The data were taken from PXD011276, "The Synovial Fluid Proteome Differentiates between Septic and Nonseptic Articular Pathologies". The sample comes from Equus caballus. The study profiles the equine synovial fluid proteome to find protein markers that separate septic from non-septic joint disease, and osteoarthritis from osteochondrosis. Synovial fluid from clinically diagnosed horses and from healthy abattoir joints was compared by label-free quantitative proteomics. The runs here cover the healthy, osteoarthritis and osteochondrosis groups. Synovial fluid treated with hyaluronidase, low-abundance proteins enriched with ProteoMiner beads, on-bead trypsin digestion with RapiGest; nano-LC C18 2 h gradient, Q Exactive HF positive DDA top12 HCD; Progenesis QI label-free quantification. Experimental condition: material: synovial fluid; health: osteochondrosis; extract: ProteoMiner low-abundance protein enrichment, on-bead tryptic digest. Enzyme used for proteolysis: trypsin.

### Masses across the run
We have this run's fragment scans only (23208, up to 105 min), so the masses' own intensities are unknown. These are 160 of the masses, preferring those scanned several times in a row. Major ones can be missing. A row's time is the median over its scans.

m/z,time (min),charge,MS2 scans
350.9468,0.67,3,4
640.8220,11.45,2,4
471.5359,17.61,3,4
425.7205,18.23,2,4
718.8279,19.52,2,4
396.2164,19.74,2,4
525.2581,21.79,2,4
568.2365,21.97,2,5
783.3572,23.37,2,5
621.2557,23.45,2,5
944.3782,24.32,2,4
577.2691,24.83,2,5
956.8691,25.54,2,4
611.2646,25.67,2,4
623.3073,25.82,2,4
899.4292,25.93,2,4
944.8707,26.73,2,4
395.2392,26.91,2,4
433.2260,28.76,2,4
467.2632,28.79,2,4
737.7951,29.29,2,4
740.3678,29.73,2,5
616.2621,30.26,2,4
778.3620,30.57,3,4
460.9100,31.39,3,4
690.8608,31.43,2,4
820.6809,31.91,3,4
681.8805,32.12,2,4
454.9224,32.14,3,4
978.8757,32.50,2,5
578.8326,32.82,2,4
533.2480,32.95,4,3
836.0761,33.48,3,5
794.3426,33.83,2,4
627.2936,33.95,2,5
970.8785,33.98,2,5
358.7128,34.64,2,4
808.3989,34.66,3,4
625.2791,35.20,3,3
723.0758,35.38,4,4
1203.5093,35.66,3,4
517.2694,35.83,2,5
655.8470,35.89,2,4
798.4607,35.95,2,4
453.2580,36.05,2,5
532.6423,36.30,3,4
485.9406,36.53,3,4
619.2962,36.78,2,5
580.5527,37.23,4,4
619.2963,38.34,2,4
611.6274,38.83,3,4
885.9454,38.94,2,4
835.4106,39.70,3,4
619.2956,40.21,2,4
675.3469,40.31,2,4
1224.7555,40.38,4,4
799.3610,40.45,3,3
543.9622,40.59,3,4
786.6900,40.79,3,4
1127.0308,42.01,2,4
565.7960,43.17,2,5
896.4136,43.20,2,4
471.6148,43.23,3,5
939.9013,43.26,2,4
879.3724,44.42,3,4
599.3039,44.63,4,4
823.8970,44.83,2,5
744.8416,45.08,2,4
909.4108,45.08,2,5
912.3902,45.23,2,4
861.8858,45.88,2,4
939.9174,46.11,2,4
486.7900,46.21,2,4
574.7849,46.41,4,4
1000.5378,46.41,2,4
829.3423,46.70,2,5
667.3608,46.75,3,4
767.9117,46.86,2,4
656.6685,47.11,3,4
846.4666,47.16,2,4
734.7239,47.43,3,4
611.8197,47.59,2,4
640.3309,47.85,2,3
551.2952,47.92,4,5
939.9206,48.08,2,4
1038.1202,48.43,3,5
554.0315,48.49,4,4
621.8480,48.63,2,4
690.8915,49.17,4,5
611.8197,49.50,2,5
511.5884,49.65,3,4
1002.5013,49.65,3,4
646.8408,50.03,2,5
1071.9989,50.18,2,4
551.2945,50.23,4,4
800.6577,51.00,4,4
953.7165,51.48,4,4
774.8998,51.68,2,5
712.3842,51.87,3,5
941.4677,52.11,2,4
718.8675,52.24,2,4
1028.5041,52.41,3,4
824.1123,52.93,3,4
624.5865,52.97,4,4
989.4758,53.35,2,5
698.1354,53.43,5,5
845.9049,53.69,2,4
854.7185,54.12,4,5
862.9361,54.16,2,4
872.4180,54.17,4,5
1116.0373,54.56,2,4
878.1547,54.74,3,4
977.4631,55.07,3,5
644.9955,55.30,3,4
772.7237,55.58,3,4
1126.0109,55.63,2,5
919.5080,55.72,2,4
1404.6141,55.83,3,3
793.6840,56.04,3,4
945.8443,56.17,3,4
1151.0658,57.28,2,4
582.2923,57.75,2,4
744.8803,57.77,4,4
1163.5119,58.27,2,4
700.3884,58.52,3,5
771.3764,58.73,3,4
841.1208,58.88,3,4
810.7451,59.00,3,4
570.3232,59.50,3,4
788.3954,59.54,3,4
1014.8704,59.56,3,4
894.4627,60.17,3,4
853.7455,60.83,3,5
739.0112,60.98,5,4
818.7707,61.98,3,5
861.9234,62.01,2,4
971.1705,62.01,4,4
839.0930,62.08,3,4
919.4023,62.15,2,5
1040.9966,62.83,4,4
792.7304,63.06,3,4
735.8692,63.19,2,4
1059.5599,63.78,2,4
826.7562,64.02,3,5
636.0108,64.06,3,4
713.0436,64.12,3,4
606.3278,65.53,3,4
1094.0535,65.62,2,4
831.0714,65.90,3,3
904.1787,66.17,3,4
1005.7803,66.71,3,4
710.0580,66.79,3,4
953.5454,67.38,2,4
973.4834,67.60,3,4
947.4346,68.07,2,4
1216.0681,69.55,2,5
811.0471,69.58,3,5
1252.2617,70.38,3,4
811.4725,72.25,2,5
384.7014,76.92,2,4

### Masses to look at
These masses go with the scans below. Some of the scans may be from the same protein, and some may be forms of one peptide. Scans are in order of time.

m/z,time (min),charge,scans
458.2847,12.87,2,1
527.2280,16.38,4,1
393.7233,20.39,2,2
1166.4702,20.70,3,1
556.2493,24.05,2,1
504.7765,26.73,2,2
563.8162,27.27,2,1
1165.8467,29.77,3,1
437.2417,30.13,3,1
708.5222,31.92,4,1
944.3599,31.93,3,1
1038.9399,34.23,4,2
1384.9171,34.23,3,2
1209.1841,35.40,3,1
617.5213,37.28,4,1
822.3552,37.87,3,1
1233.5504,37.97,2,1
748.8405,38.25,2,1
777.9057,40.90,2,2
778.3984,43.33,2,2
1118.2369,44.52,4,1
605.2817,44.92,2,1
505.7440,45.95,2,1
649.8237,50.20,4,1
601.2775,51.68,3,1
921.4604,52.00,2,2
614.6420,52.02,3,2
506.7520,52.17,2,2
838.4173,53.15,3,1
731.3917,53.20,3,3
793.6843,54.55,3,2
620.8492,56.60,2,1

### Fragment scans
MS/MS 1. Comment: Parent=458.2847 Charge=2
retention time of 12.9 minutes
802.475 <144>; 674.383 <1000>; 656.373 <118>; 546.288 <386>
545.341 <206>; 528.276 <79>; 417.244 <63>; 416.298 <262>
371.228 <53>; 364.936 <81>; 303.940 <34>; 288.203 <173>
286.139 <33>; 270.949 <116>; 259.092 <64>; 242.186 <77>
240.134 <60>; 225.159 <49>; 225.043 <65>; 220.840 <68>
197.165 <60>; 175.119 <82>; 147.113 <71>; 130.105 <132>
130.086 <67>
Matched peaks:
147.113: y1
416.298: y3
545.341: y4
674.383: y5
802.475: y6
242.186: b2
371.228: b3
130.086: y1-NH3
656.373: y5-H2O
225.159: b2-NH3
259.092: EE internal
528.276: EEIR internal
Best match: LKEEIRK
Confidence: 85%

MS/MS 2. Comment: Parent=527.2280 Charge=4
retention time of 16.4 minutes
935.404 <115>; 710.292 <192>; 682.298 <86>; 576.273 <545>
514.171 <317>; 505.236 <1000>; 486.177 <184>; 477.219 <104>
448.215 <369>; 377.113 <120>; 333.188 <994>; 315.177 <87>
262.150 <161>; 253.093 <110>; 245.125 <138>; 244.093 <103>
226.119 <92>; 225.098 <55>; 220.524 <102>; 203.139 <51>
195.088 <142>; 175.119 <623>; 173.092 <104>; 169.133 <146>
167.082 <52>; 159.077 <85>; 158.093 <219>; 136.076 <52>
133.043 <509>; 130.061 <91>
Matched peaks:
175.119: y1
262.150: y2
333.188: y3
448.215: y4
505.236: y5
576.273: y6
377.113: b3
514.171: b4
710.292: b6
935.404: b8
158.093: y1-NH3
245.125: y2-NH3
315.177: y3-H2O
486.177: a4
682.298: a6
159.077: AS internal
195.088: HG internal
225.098: DH-CO internal
226.119: PQ internal
244.093: AGD internal
253.093: DH internal
477.219: PQHGG internal
133.043: immonium C(cam)
Best match: TC(+57.02)DHPVPQHGGPSC(+57.02)AGDASR
Confidence: 99%
Protein: Complement factor properdin (CFP, F6SP74)

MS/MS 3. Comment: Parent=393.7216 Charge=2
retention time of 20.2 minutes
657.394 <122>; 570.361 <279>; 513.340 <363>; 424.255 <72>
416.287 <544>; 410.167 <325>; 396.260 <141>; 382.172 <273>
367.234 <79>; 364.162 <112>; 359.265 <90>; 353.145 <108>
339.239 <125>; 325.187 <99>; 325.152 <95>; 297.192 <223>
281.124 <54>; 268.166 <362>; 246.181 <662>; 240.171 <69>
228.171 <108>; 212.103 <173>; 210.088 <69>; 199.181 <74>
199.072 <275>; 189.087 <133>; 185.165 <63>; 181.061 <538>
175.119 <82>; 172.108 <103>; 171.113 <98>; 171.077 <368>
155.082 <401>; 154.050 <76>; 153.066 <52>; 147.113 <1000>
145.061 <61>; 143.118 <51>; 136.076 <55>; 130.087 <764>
Matched peaks:
147.113: y1
246.181: y2
359.265: y3
416.287: y4
513.340: y5
570.361: y6
657.394: y7
130.087: y1-NH3
228.171: y2-H2O
199.072: b2-H2O
353.145: b4-H2O
410.167: b5-H2O
189.087: a2
143.118: GL-CO internal
145.061: SG internal
155.082: GP internal
171.113: GL internal
212.103: GPG internal
268.166: PGL internal
325.187: GPGL internal
367.234: PGLV internal
Best match: ESGPGLVK
Confidence: 99%
Protein: Immunoglobulin heavy constant mu (IGHM, H9GZQ9)

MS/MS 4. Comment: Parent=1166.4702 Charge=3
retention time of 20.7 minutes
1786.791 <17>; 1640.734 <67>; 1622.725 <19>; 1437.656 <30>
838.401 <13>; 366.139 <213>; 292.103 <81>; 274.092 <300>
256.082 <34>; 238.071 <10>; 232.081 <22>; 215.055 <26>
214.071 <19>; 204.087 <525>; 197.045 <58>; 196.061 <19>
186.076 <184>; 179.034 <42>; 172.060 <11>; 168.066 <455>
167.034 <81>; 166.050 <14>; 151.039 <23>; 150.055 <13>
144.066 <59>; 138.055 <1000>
Matched peaks: -
Best match: not identified

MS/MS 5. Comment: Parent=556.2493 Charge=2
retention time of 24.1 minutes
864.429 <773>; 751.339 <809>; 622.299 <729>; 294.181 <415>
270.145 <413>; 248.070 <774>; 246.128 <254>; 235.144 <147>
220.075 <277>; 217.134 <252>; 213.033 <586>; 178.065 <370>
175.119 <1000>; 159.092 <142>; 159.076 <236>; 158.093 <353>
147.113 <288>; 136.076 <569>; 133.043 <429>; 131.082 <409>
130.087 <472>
Matched peaks:
175.119: y1
622.299: y5
751.339: y6
864.429: y7
248.070: b2
158.093: y1-NH3
220.075: a2
133.043: immonium C(cam)
Best match: SC(+57.02)LESSC(+57.02)LR
Confidence: 98%
Protein: Clusterin (CLUL1, F6ZBU7)

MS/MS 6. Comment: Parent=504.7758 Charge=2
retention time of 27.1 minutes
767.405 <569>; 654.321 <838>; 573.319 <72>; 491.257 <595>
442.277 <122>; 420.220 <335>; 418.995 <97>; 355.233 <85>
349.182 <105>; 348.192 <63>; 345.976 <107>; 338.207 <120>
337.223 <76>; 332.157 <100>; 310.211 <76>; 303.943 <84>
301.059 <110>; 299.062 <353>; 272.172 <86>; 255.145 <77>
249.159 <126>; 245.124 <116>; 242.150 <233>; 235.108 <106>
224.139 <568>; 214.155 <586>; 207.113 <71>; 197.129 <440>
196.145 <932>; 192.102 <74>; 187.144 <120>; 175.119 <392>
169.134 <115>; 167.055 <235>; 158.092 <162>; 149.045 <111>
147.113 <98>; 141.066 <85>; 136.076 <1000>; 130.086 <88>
Matched peaks:
175.119: y1
349.182: y3
420.220: y4
491.257: y5
654.321: y6
767.405: y7
242.150: b2
355.233: b3
158.092: y1-NH3
245.124: y2-NH3
332.157: y3-NH3
224.139: b2-H2O
337.223: b3-H2O
338.207: b3-NH3
214.155: a2
207.113: YA-CO internal
235.108: YA internal
348.192: IYA internal
136.076: immonium Y
Best match: QLIYAASSR
Confidence: 99%
Protein: Ig-like domain-containing protein (A0A9L0R052)

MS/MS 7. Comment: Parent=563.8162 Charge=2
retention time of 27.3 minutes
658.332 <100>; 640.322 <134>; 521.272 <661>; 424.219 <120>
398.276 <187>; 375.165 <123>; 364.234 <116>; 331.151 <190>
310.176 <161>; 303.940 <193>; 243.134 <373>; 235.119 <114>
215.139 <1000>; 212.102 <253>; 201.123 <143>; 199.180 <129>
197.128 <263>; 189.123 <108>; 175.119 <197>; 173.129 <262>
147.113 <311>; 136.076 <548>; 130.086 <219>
Matched peaks:
147.113: y1
310.176: y2
424.219: y3
521.272: y4
658.332: y5
243.134: b2
130.086: y1-NH3
215.139: a2
212.102: PN internal
235.119: HP internal
364.234: IIH internal
375.165: PNY internal
136.076: immonium Y
Best match: EIIIHPNYK
Confidence: 99%
Protein: Kallikrein B1 (KLKB1, A0A9L0S4R5)

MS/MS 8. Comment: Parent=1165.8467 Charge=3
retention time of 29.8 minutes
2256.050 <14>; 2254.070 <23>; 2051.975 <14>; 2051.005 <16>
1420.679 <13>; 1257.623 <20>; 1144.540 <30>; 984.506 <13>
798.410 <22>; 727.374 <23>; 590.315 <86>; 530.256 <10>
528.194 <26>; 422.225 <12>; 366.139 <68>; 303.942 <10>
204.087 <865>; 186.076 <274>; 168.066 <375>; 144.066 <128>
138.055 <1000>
Matched peaks: -
Best match: unknown

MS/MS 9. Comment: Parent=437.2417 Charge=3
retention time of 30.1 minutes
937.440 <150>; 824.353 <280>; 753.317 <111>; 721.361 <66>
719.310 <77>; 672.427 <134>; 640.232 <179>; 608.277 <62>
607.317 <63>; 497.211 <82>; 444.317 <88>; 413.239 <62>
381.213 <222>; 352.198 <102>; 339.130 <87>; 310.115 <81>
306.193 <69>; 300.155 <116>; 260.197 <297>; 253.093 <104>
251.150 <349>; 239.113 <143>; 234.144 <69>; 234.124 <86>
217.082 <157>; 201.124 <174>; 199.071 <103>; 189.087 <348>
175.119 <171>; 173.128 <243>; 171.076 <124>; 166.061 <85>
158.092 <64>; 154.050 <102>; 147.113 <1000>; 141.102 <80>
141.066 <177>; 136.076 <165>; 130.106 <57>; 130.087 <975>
Matched peaks:
147.113: y1
260.197: y2
444.317: y4
672.427: y6
201.124: b2
753.317: b7
937.440: b9
130.087: y1-NH3
173.128: a2
189.087: SE-CO internal
199.071: SE-H2O internal
217.082: SE internal
253.093: HD internal
300.155: DIA internal
310.115: GHD internal
413.239: DIAL internal
Best match: ISENGHDIALIK
Confidence: 99%
Protein: Kallikrein B1 (KLKB1, A0A9L0S4R5)

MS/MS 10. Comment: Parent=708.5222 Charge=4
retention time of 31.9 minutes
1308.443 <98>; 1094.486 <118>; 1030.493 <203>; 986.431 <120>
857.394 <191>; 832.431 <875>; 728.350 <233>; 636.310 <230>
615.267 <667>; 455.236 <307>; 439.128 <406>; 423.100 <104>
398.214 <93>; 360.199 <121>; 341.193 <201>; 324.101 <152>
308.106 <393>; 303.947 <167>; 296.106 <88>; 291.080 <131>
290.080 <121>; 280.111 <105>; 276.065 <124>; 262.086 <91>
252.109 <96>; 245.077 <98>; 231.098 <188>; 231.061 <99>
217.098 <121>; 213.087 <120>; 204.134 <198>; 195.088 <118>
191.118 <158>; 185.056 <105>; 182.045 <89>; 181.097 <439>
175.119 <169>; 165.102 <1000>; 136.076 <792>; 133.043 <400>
Matched peaks:
204.134: y2
341.193: y3
398.214: y4
455.236: y5
615.267: y6
728.350: y7
857.394: y8
986.431: y9
308.106: b2
280.111: a2
252.109: GGH internal
133.043: immonium C(cam)
Best match: FC(+57.02)EC(+57.02)DDREC(+57.02)IDDETEEIC(+57.02)GGHGK
Confidence: 90%
Protein: Integrin beta-like protein 1 (ITGBL1, A0A9L0SZM1)

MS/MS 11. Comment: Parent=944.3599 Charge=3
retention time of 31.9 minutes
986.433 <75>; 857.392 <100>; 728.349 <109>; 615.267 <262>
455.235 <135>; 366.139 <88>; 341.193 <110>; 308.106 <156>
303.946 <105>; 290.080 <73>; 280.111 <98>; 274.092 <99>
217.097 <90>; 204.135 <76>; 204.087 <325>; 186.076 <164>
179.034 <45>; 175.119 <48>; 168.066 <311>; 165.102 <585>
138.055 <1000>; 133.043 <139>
Same neutral mass as scan 10, at another charge and at about the same time. Recurring here: that scan's b2, y2, y3, y5, y6, y7, y8 and y9.
Matched peaks:
204.135: y2
341.193: y3
455.235: y5
615.267: y6
728.349: y7
857.392: y8
986.433: y9
308.106: b2
280.111: a2
133.043: immonium C(cam)
Best match: FC(+57.02)EC(+57.02)DDREC(+57.02)IDDETEEIC(+57.02)GGHGK
Confidence: 90%
Protein: Integrin beta-like protein 1 (ITGBL1, A0A9L0SZM1)

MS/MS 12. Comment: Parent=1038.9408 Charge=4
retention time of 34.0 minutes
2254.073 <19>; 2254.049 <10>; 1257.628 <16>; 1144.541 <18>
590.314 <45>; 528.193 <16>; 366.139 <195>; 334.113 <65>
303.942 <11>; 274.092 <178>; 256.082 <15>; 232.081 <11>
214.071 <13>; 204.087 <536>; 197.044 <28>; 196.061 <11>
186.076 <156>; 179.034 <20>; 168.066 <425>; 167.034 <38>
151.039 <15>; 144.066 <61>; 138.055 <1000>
Matched peaks: -
Best match: not identified

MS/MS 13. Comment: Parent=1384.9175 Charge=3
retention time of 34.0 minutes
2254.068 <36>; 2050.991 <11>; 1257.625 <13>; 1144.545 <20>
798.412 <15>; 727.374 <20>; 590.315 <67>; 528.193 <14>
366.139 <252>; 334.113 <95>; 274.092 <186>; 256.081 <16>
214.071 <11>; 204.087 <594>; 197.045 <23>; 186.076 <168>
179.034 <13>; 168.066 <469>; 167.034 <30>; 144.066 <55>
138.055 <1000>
Matched peaks:
590.315: y6
727.374: y7
798.412: y8
1144.545: y11
1257.625: y12
138.055: ox HexNAc fragment
144.066: ox HexNAc fragment
168.066: ox HexNAc-2H2O
186.076: ox HexNAc-H2O
204.087: ox HexNAc
366.139: ox HexHexNAc
528.193: ox Hex2HexNAc
2050.991: Y0
2254.068: Y1
Best match: SSLNQTYIC(+57.02)SVAHPASSTK with an N-glycan of about 2102 Da, composition not settled
Confidence: 90%
Protein: Immunoglobulin heavy constant mu (IGHM, H9GZQ9)

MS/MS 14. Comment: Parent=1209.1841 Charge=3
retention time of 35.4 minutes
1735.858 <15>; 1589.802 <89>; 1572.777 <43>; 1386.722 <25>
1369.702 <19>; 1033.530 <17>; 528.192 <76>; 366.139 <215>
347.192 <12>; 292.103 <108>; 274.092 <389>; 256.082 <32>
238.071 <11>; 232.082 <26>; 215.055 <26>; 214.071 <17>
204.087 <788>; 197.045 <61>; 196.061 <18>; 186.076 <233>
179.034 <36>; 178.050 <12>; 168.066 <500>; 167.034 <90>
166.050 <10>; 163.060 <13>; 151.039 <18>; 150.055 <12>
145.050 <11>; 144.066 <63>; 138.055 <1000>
Matched peaks: -
Best match: not identified

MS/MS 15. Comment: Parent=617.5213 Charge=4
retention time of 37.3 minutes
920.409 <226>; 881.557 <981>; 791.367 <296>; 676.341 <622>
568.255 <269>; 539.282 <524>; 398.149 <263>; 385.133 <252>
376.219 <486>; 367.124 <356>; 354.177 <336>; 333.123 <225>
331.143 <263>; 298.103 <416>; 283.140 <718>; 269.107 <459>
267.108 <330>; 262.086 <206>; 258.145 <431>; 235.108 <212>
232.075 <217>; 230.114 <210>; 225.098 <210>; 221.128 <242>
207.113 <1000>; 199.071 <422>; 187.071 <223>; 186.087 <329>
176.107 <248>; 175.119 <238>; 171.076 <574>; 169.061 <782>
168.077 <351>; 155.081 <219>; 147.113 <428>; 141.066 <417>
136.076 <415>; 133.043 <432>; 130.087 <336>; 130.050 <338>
Matched peaks:
147.113: y1
376.219: y3
539.282: y4
676.341: y5
791.367: y6
920.409: y7
186.087: b2
130.087: y1-NH3
258.145: y2-NH3
168.077: b2-H2O
169.061: b2-NH3
298.103: b3-NH3
385.133: b4-NH3
331.143: C(+57.02)AV internal
333.123: TC(+57.02)A internal
398.149: MHE internal
133.043: immonium C(cam)
136.076: immonium Y
Best match: QGESFTC(+57.02)AVMHEAVEN(+0.98)HYTQK
Confidence: 90%
Protein: Immunoglobulin heavy constant mu (IGHM, H9GZQ9)

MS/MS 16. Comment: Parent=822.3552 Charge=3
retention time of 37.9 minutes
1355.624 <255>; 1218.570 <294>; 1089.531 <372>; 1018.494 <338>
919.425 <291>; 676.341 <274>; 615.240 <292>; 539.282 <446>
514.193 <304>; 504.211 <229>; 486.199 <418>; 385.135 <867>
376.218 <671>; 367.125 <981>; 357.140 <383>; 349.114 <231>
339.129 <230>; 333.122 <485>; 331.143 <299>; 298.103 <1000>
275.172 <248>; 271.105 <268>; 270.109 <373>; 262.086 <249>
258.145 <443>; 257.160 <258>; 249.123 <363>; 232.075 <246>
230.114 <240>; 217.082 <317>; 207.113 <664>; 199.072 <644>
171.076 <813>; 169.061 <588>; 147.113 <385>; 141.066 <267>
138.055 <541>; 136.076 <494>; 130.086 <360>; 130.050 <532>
Against scan 15, this peptide measures about 2.01 Da lighter. Shared peaks include that scan's y1, y3, y4 and y5.
Matched peaks:
147.113: y1
275.172: y2
376.218: y3
539.282: y4
676.341: y5
919.425: y7
1018.494: y8
1089.531: y9
1218.570: y10
1355.624: y11
169.061: b2
298.103: b3
385.135: b4
130.086: y1-NH3
257.160: y2-H2O
258.145: y2-NH3
367.125: b4-H2O
514.193: b5-H2O
615.240: b6-H2O
141.066: a2
270.109: a3
357.140: a4
199.072: ES-H2O internal
217.082: ES internal
230.114: TQ internal
232.075: C(+57.02)A internal
249.123: FT internal
262.086: TC(+57.02) internal
331.143: C(+57.02)AV internal
333.122: TC(+57.02)A internal
136.076: immonium Y
Best match: (-17.03)-QGESFTC(+57.02)AVM(+15.99)HEAVENHYTQK
Confidence: 99%
Protein: Immunoglobulin heavy constant mu (IGHM, H9GZQ9)

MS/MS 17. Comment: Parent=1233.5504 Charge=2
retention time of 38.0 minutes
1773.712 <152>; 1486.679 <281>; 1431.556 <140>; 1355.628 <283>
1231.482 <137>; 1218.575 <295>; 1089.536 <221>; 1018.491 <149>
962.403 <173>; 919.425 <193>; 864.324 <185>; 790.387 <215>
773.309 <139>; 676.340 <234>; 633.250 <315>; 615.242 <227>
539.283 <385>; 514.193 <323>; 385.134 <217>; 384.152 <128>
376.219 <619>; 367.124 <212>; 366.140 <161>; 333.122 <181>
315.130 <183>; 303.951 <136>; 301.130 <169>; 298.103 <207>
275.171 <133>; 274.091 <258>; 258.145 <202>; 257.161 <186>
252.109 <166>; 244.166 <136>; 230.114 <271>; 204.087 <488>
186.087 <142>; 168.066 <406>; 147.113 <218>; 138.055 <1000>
Against scan 15, this peptide measures about 0.97 Da lighter. The peaks in common include that scan's b2, y1, y3, y4 and y5. Moved by the same mass: scan 15's y6 to 790.387, y7 to 919.425.
Matched peaks:
147.113: y1
275.171: y2
376.219: y3
539.283: y4
676.340: y5
790.387: y6
919.425: y7
1018.491: y8
1089.536: y9
1218.575: y10
1355.628: y11
1486.679: y12
186.087: b2
315.130: b3
257.161: y2-H2O
258.145: y2-NH3
298.103: b3-NH3
384.152: b4-H2O
385.134: b4-NH3
633.250: b6-NH3
864.324: b8-NH3
962.403: b9-H2O
1231.482: b11-NH3
1431.556: b13-NH3
1773.712: b16-NH3
230.114: TQ internal
252.109: NH internal
301.130: HY internal
333.122: TC(+57.02)A internal
Best match: QGESFTC(+57.02)AVMHEAVENHYTQK
Confidence: 99%
Protein: Immunoglobulin heavy constant mu (IGHM, H9GZQ9)

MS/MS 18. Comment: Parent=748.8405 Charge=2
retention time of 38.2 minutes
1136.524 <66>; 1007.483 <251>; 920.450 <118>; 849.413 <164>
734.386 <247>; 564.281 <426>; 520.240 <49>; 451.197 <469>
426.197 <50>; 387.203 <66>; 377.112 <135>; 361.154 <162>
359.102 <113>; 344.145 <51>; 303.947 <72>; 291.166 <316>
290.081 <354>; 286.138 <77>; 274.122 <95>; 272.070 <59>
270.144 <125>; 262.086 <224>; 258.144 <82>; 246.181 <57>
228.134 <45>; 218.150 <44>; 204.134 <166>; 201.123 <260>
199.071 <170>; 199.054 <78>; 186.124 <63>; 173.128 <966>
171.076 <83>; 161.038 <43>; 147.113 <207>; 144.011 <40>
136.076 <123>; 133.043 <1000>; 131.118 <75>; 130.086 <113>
Matched peaks:
147.113: y1
204.134: y2
291.166: y3
451.197: y4
564.281: y5
734.386: y7
849.413: y8
920.450: y9
1007.483: y10
1136.524: y11
201.123: b2
361.154: b3
130.086: y1-NH3
186.124: y2-H2O
173.128: a2
262.086: C(+57.02)E-CO internal
272.070: C(+57.02)E-H2O internal
274.122: LC(+57.02) internal
286.138: DGI internal
290.081: C(+57.02)E internal
359.102: C(+57.02)ES-H2O internal
377.112: C(+57.02)ES internal
387.203: ILC(+57.02) internal
133.043: immonium C(cam)
Best match: SLC(+57.02)ESADGILC(+57.02)SGK
Confidence: 99%
Protein: Integrin beta-like protein 1 (ITGBL1, A0A9L0SZM1)

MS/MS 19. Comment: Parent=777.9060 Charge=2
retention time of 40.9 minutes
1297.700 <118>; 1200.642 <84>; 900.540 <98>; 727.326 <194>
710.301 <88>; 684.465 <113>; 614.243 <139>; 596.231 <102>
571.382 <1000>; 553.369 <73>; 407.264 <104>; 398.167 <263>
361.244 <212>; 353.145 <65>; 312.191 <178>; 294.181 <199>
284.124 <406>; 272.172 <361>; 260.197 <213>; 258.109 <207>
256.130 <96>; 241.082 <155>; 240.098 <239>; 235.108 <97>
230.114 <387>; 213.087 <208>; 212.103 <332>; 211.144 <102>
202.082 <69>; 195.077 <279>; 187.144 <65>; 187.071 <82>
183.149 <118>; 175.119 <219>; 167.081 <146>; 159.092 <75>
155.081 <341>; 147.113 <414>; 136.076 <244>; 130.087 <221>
Matched peaks:
147.113: y1
260.197: y2
361.244: y3
571.382: y5
684.465: y6
900.540: y8
1200.642: y11
1297.700: y12
258.109: b2
130.087: y1-NH3
553.369: y5-H2O
240.098: b2-H2O
241.082: b2-NH3
230.114: a2
155.081: PG internal
183.149: IP-CO internal
187.071: GE internal
202.082: NS internal
211.144: IP internal
284.124: EPG internal
294.181: PLT-H2O internal
312.191: PLT internal
398.167: PGEN internal
614.243: PGENSE internal
Best match: QEPGENSEIPLTLK
Confidence: 99%
Protein: Glutathione peroxidase (GPX3, A0A9L0SW24)

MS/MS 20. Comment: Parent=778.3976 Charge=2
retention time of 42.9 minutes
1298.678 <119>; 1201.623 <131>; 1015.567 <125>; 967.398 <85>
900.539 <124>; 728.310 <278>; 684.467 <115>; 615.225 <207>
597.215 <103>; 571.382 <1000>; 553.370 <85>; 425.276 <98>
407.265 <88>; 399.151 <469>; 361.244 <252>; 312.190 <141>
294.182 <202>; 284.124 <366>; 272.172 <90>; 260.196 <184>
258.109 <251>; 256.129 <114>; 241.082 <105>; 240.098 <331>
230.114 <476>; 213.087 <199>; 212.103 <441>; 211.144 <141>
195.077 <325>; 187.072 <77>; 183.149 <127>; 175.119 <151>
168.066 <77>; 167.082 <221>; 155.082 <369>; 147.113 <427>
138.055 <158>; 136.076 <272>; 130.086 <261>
Compared with scan 19, this peptide measures about 0.98 Da heavier. Shared peaks include scan 19's b2, y1, y2, y3, y5, y6 and y8. Moved by the same mass: that scan's y11 to 1201.623, y12 to 1298.678.
Matched peaks:
147.113: y1
260.196: y2
361.244: y3
571.382: y5
684.467: y6
900.539: y8
1015.567: y9
1201.623: y11
1298.678: y12
258.109: b2
130.086: y1-NH3
553.370: y5-H2O
240.098: b2-H2O
241.082: b2-NH3
967.398: b9-H2O
230.114: a2
155.082: PG internal
183.149: IP-CO internal
187.072: GE internal
211.144: IP internal
284.124: EPG internal
294.182: PLT-H2O internal
312.190: PLT internal
399.151: PGEN(+0.98) internal
425.276: IPLT internal
615.225: PGEN(+0.98)SE internal
Best match: QEPGEN(+0.98)SEIPLTLK
Confidence: 99%
Protein: Glutathione peroxidase (GPX3, A0A9L0SW24)

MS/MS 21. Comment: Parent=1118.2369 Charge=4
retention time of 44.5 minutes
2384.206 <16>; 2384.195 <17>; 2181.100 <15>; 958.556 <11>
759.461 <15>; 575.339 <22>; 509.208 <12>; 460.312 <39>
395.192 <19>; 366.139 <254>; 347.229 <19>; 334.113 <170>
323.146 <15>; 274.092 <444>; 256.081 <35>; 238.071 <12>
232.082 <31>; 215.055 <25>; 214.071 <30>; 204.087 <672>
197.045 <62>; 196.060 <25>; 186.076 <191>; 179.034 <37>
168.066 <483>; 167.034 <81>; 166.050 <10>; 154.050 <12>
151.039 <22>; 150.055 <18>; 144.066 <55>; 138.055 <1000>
Matched peaks:
347.229: y3
460.312: y4
575.339: y5
759.461: y7
958.556: y9
323.146: b3
509.208: b5
138.055: ox HexNAc fragment
144.066: ox HexNAc fragment
168.066: ox HexNAc-2H2O
186.076: ox HexNAc-H2O
204.087: ox HexNAc
274.092: ox NeuAc-H2O
366.139: ox HexHexNAc
2181.100: Y0
2384.195: Y1
Best match: NAHGEEKENLTAQALDLSLK, glycosylated (about 2288 Da of glycan, composition uncertain), taking the precursor as the M+1 isotope peak
Confidence: 90%
Protein: Inter-alpha-trypsin inhibitor heavy chain H3 (ITIH3, F7AE68)

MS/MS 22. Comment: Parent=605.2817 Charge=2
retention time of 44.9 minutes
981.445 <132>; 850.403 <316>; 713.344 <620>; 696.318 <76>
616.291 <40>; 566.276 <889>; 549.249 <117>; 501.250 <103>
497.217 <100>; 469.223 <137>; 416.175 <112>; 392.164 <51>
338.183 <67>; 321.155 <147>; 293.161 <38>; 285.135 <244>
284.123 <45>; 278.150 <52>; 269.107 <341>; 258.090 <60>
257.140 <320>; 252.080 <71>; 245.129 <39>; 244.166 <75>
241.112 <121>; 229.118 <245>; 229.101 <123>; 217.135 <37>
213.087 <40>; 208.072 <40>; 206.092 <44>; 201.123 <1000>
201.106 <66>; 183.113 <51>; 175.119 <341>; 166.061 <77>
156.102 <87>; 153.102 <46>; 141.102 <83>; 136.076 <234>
Matched peaks:
175.119: y1
338.183: y2
469.223: y3
566.276: y4
713.344: y5
850.403: y6
981.445: y7
229.118: b2
497.217: b4
321.155: y2-NH3
549.249: y4-NH3
696.318: y5-NH3
201.123: a2
201.106: PM-CO internal
217.135: FP-CO internal
229.101: PM internal
241.112: MH-CO internal
245.129: FP internal
257.140: HF-CO internal
269.107: MH internal
285.135: HF internal
392.164: PMY internal
416.175: MHF internal
136.076: immonium Y
Best match: N(+0.98)IMHFPMYR
Confidence: 98%
Protein: Clusterin (CLU, Q29482)

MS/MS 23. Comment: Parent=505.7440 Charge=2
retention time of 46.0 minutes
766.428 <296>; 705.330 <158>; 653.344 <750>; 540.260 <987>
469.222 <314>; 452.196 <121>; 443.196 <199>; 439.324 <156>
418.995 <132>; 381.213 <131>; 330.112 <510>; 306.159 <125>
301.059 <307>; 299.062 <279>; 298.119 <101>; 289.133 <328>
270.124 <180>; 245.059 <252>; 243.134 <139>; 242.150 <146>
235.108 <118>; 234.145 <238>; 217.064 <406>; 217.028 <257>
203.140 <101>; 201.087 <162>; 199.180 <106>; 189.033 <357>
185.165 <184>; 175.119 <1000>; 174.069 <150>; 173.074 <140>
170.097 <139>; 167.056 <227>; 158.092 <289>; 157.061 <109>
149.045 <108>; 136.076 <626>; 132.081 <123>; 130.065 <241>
Matched peaks:
175.119: y1
306.159: y2
469.222: y3
540.260: y4
653.344: y5
766.428: y6
245.059: b2
705.330: b6
158.092: y1-NH3
289.133: y2-NH3
452.196: y3-NH3
217.064: a2
235.108: AY internal
136.076: immonium Y
Best match: M(+15.99)D(-18.01)ILAYMR
Confidence: 90%
Protein: Glutathione peroxidase (GPX3, A0A9L0SW24)

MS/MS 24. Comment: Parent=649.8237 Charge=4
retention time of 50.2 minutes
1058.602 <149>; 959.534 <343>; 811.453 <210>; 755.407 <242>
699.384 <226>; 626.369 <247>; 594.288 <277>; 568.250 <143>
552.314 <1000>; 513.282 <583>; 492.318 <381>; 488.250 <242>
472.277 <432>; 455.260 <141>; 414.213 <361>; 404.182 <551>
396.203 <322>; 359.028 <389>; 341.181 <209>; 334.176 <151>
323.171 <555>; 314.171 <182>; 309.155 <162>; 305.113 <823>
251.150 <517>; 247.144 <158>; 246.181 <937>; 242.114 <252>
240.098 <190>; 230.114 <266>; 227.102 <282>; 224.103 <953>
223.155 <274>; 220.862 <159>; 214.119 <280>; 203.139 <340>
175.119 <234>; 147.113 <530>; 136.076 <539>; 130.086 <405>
Matched peaks:
147.113: y1
246.181: y2
472.277: y4
811.453: y7
251.150: b2
414.213: b3
513.282: b4
626.369: b5
755.407: b6
130.086: y1-NH3
396.203: b3-H2O
223.155: a2
568.250: PGFHE internal
136.076: immonium Y
Best match: HLYVLEFSDNPGFHEPLEPEVK
Confidence: 90%
Protein: Carboxypeptidase N catalytic chain (CPN1, F6WZA8)

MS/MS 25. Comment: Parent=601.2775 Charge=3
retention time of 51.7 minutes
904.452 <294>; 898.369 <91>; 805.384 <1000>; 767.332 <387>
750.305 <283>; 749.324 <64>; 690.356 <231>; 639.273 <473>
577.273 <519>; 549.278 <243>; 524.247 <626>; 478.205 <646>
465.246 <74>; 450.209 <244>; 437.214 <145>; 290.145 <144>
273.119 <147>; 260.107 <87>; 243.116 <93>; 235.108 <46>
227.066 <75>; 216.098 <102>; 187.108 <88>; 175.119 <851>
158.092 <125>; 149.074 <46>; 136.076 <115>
Matched peaks:
175.119: y1
290.145: y2
437.214: y3
524.247: y4
639.273: y5
767.332: y6
898.369: y7
478.205: b4
577.273: b5
690.356: b6
805.384: b7
904.452: b8
158.092: y1-NH3
273.119: y2-NH3
749.324: y6-H2O
750.305: y6-NH3
450.209: a4
549.278: a5
235.108: SF internal
260.107: MQ internal
465.246: HVLD internal
Best match: (-17.03)-QQTHVLDVMQDSFDR
Confidence: 99%
Protein: Clusterin (CLU, Q29482)

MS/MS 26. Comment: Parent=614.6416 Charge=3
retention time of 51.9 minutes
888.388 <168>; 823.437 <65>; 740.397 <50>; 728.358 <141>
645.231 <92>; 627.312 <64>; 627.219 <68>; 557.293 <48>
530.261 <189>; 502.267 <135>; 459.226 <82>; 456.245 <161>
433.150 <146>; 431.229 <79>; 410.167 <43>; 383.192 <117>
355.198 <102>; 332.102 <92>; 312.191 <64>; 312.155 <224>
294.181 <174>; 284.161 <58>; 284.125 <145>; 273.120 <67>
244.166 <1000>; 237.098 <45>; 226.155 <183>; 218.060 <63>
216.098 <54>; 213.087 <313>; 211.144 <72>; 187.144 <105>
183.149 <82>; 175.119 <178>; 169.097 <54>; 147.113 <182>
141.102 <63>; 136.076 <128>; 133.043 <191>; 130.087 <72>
Matched peaks:
147.113: y1
244.166: y2
456.245: y4
557.293: y5
728.358: y7
888.388: y8
169.097: b2
284.125: b3
383.192: b4
530.261: b5
627.312: b6
740.397: b7
130.087: y1-NH3
226.155: y2-H2O
823.437: b8-H2O
141.102: a2
355.198: a4
502.267: a5
183.149: PL-CO internal
211.144: PL internal
213.087: PD internal
216.098: NT internal
218.060: C(+57.02)G internal
273.120: GNT internal
294.181: PLT-H2O internal
312.155: PDV internal
312.191: PLT internal
332.102: C(+57.02)GN internal
433.150: C(+57.02)GNT internal
459.226: PDVF internal
133.043: immonium C(cam)
Best match: APDVFPLTIC(+57.02)GNTPDPK
Confidence: 99%
Protein: Immunoglobulin heavy constant mu (IGHM, H9GZQ9)

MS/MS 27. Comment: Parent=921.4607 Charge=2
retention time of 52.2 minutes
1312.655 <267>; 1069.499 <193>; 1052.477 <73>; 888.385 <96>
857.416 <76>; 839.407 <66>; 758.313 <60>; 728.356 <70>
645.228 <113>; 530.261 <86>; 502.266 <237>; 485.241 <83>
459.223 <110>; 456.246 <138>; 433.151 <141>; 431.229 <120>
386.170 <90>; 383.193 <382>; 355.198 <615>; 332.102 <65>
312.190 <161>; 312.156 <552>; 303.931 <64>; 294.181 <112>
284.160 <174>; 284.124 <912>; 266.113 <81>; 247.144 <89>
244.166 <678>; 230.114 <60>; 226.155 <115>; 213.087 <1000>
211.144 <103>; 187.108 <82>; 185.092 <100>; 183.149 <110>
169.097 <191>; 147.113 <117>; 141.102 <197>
The same neutral mass as scan 26, at another charge and at about the same time. Shared peaks include that scan's b3, b4, b5, y1, y2, y4, y7 and y8.
Matched peaks:
147.113: y1
244.166: y2
456.246: y4
728.356: y7
888.385: y8
1312.655: y12
169.097: b2
284.124: b3
383.193: b4
530.261: b5
226.155: y2-H2O
266.113: b3-H2O
141.102: a2
355.198: a4
502.266: a5
183.149: PL-CO internal
185.092: PD-CO internal
211.144: PL internal
213.087: PD internal
247.144: VF internal
294.181: PLT-H2O internal
312.156: PDV internal
312.190: PLT internal
332.102: C(+57.02)GN internal
433.151: C(+57.02)GNT internal
459.223: PDVF internal
Best match: APDVFPLTIC(+57.02)GNTPDPK
Confidence: 99%
Protein: Immunoglobulin heavy constant mu (IGHM, H9GZQ9)

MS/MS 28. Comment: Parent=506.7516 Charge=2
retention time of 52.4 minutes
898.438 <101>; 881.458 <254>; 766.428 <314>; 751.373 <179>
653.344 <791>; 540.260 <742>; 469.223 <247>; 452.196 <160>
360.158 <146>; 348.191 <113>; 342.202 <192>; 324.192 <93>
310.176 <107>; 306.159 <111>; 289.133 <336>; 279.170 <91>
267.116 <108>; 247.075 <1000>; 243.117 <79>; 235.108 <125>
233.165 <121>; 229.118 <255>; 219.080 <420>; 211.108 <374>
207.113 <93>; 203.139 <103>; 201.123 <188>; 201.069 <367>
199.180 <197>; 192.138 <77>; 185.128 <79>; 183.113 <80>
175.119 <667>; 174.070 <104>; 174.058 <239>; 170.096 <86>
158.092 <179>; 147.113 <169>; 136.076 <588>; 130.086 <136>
Against scan 23, this peptide measures about 2.02 Da heavier. The peaks in common include that scan's y1, y2, y3, y4, y5 and y6. Moved by the same mass: scan 23's b2 to 247.075.
Matched peaks:
175.119: y1
306.159: y2
469.223: y3
540.260: y4
653.344: y5
766.428: y6
881.458: y7
247.075: b2
360.158: b3
158.092: y1-NH3
289.133: y2-NH3
452.196: y3-NH3
219.080: a2
185.128: LA internal
201.123: DI-CO internal
207.113: AY-CO internal
229.118: DI internal
235.108: AY internal
342.202: DIL internal
348.191: LAY internal
136.076: immonium Y
Best match: MDILAYMR
Confidence: 99%
Protein: Glutathione peroxidase (GPX3, A0A9L0SW24)

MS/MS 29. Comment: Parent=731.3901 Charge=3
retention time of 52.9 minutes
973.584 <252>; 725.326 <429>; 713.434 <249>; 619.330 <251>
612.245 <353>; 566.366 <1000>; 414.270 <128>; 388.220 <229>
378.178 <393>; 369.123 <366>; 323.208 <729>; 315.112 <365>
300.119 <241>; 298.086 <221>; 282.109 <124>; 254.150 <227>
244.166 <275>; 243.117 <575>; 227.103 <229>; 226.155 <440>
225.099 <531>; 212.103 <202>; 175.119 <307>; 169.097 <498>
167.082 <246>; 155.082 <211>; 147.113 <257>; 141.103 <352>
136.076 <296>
Matched peaks:
147.113: y1
244.166: y2
566.366: y5
713.434: y6
973.584: y8
315.112: b2
612.245: b5
725.326: b6
226.155: y2-H2O
212.103: PGG internal
323.208: PPK internal
Best match: (+57.02)-C(+57.02)PAPELPGGPSVFIFPPKPK
Confidence: 35%
Protein: Immunoglobulin heavy constant mu (IGHM, H9GZQ9), if the peptide is right

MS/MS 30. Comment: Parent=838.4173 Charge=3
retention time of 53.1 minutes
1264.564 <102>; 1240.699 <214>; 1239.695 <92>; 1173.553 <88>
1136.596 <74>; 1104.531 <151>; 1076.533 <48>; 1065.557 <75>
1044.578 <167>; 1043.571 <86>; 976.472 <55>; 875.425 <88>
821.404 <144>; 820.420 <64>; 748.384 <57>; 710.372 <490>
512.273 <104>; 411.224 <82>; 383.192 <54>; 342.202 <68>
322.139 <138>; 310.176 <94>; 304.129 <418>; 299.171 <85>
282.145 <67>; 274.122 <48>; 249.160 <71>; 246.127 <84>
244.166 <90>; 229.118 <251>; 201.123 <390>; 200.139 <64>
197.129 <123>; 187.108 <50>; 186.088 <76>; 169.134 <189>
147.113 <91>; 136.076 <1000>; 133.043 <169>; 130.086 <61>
Matched peaks:
147.113: y1
310.176: y2
411.224: y3
512.273: y4
710.372: y6
1065.557: y9
1136.596: y10
229.118: b2
342.202: b3
875.425: b7
976.472: b8
1104.531: b9
1264.564: b10
130.086: y1-NH3
820.420: y7-H2O
821.404: y7-NH3
201.123: a2
1076.533: a9
186.088: AN internal
246.127: C(+57.02)L-CO internal
274.122: C(+57.02)L internal
299.171: LAN internal
133.043: immonium C(cam)
136.076: immonium Y
Best match: DLLFRDDTQC(+57.02)LANLQPTTTYK
Confidence: 99%
Protein: Serotransferrin (TF, P27425)
Looks chimeric with: GTYIPVPVVSELQSGK [z=2] - b3 322.139, y7 748.384, y10 1043.571, y12 1239.695

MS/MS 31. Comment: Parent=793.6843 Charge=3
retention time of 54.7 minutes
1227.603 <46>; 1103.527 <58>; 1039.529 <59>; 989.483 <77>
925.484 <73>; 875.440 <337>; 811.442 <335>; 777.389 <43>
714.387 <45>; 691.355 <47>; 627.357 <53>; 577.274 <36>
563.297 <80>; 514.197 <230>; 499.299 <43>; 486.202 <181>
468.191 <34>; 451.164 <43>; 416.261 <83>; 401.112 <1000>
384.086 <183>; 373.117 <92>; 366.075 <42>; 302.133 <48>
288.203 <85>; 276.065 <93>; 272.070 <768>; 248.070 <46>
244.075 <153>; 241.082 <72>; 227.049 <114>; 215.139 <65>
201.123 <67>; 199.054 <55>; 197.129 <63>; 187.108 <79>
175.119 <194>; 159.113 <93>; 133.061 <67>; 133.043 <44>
Matched peaks:
175.119: y1
288.203: y2
416.261: y3
563.297: y4
691.355: y5
875.440: y7
989.483: y8
1103.527: y9
272.070: b2
401.112: b3
514.197: b4
499.299: y4-CH4SO
627.357: y5-CH4SO
714.387: y6-CH4SO
811.442: y7-CH4SO
925.484: y8-CH4SO
1039.529: y9-CH4SO
1227.603: y11-CH4SO
384.086: b3-NH3
133.043: a1
244.075: a2
373.117: a3
486.202: a4
159.113: SV-CO internal
187.108: SV internal
201.123: LS internal
241.082: Q(-17.03)E internal
248.070: C(+57.02)S internal
276.065: DC(+57.02) internal
302.133: SVD internal
Best match: C(+57.02)Q(-17.03)EILSVDC(+57.02)STNNPSQM(+15.99)QLR
Confidence: 75%
Protein: Clusterin (CLU, Q29482), if the peptide is right

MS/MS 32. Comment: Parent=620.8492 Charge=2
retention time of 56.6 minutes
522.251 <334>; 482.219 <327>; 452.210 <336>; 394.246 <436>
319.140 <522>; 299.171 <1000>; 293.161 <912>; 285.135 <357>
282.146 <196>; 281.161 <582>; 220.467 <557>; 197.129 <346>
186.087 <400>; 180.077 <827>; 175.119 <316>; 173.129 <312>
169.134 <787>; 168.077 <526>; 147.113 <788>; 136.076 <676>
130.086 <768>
Matched peaks: -
Best match: no reliable match

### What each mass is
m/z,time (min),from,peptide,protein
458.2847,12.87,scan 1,LKEEIRK,-
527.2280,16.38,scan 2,TC(+57.02)DHPVPQHGGPSC(+57.02)AGDASR,CFP
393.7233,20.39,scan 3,ESGPGLVK,IGHM
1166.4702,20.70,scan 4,not assigned,-
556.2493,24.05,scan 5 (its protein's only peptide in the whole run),SC(+57.02)LESSC(+57.02)LR,CLUL1 (rests on one peptide)
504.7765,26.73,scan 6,QLIYAASSR,Ig-like domain-containing protein (A0A9L0R052)
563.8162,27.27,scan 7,EIIIHPNYK,KLKB1
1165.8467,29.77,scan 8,not assigned,-
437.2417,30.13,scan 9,ISENGHDIALIK,KLKB1
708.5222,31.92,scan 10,FC(+57.02)EC(+57.02)DDREC(+57.02)IDDETEEIC(+57.02)GGHGK,ITGBL1
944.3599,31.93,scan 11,FC(+57.02)EC(+57.02)DDREC(+57.02)IDDETEEIC(+57.02)GGHGK,ITGBL1
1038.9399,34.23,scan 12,not assigned,-
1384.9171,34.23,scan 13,SSLNQTYIC(+57.02)SVAHPASSTK plus an N-glycan near 2102 Da; its composition is open,IGHM
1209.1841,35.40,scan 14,not assigned,-
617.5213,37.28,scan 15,QGESFTC(+57.02)AVMHEAVEN(+0.98)HYTQK,IGHM
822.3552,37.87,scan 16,(-17.03)-QGESFTC(+57.02)AVM(+15.99)HEAVENHYTQK,IGHM
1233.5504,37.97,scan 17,QGESFTC(+57.02)AVMHEAVENHYTQK,IGHM
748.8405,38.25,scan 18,SLC(+57.02)ESADGILC(+57.02)SGK,ITGBL1
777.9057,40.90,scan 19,QEPGENSEIPLTLK,GPX3
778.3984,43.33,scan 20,QEPGEN(+0.98)SEIPLTLK,GPX3
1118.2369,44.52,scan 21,"NAHGEEKENLTAQALDLSLK, glycosylated (about 2288 Da of glycan, composition uncertain), taking the precursor as the M+1 isotope peak",ITIH3
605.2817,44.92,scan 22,N(+0.98)IMHFPMYR,CLU
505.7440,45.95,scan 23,M(+15.99)D(-18.01)ILAYMR,GPX3
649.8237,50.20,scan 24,HLYVLEFSDNPGFHEPLEPEVK,CPN1
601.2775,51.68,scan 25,(-17.03)-QQTHVLDVMQDSFDR,CLU
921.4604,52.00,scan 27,APDVFPLTIC(+57.02)GNTPDPK,IGHM
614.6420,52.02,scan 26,APDVFPLTIC(+57.02)GNTPDPK,IGHM
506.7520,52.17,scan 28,MDILAYMR,GPX3
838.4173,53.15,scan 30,DLLFRDDTQC(+57.02)LANLQPTTTYK,TF
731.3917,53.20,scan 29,(+57.02)-C(+57.02)PAPELPGGPSVFIFPPKPK (only a guess),"IGHM, if the peptide is right"
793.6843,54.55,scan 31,C(+57.02)Q(-17.03)EILSVDC(+57.02)STNNPSQM(+15.99)QLR (uncertain),"CLU, if the peptide is right"
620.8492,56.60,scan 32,not assigned,-

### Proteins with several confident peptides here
- Scans 3, 13, 15, 16, 17, 26 and 27: 4 peptides of Immunoglobulin heavy constant mu (IGHM, H9GZQ9). These scans cover residues 25-32, 135-151, 203-221 and 428-448 of its 525 residues. Scan 29 may belong here too.
- Scans 7 and 9: 2 peptides of Kallikrein B1 (KLKB1, A0A9L0S4R5). These scans cover residues 468-488 of its 637 residues.
- Scans 10, 11 and 18: 2 peptides of Integrin beta-like protein 1 (ITGBL1, A0A9L0SZM1). These scans cover residues 177-199 and 413-426 of its 494 residues.
- Scans 19, 20, 23 and 28: 2 peptides of Glutathione peroxidase (GPX3, A0A9L0SW24). These scans cover residues 114-127 and 216-223 of its 233 residues.
- Scans 22 and 25: 2 peptides of Clusterin (CLU, Q29482). These scans cover residues 167-181 and 228-236 of its 449 residues. Scan 31 may belong here too.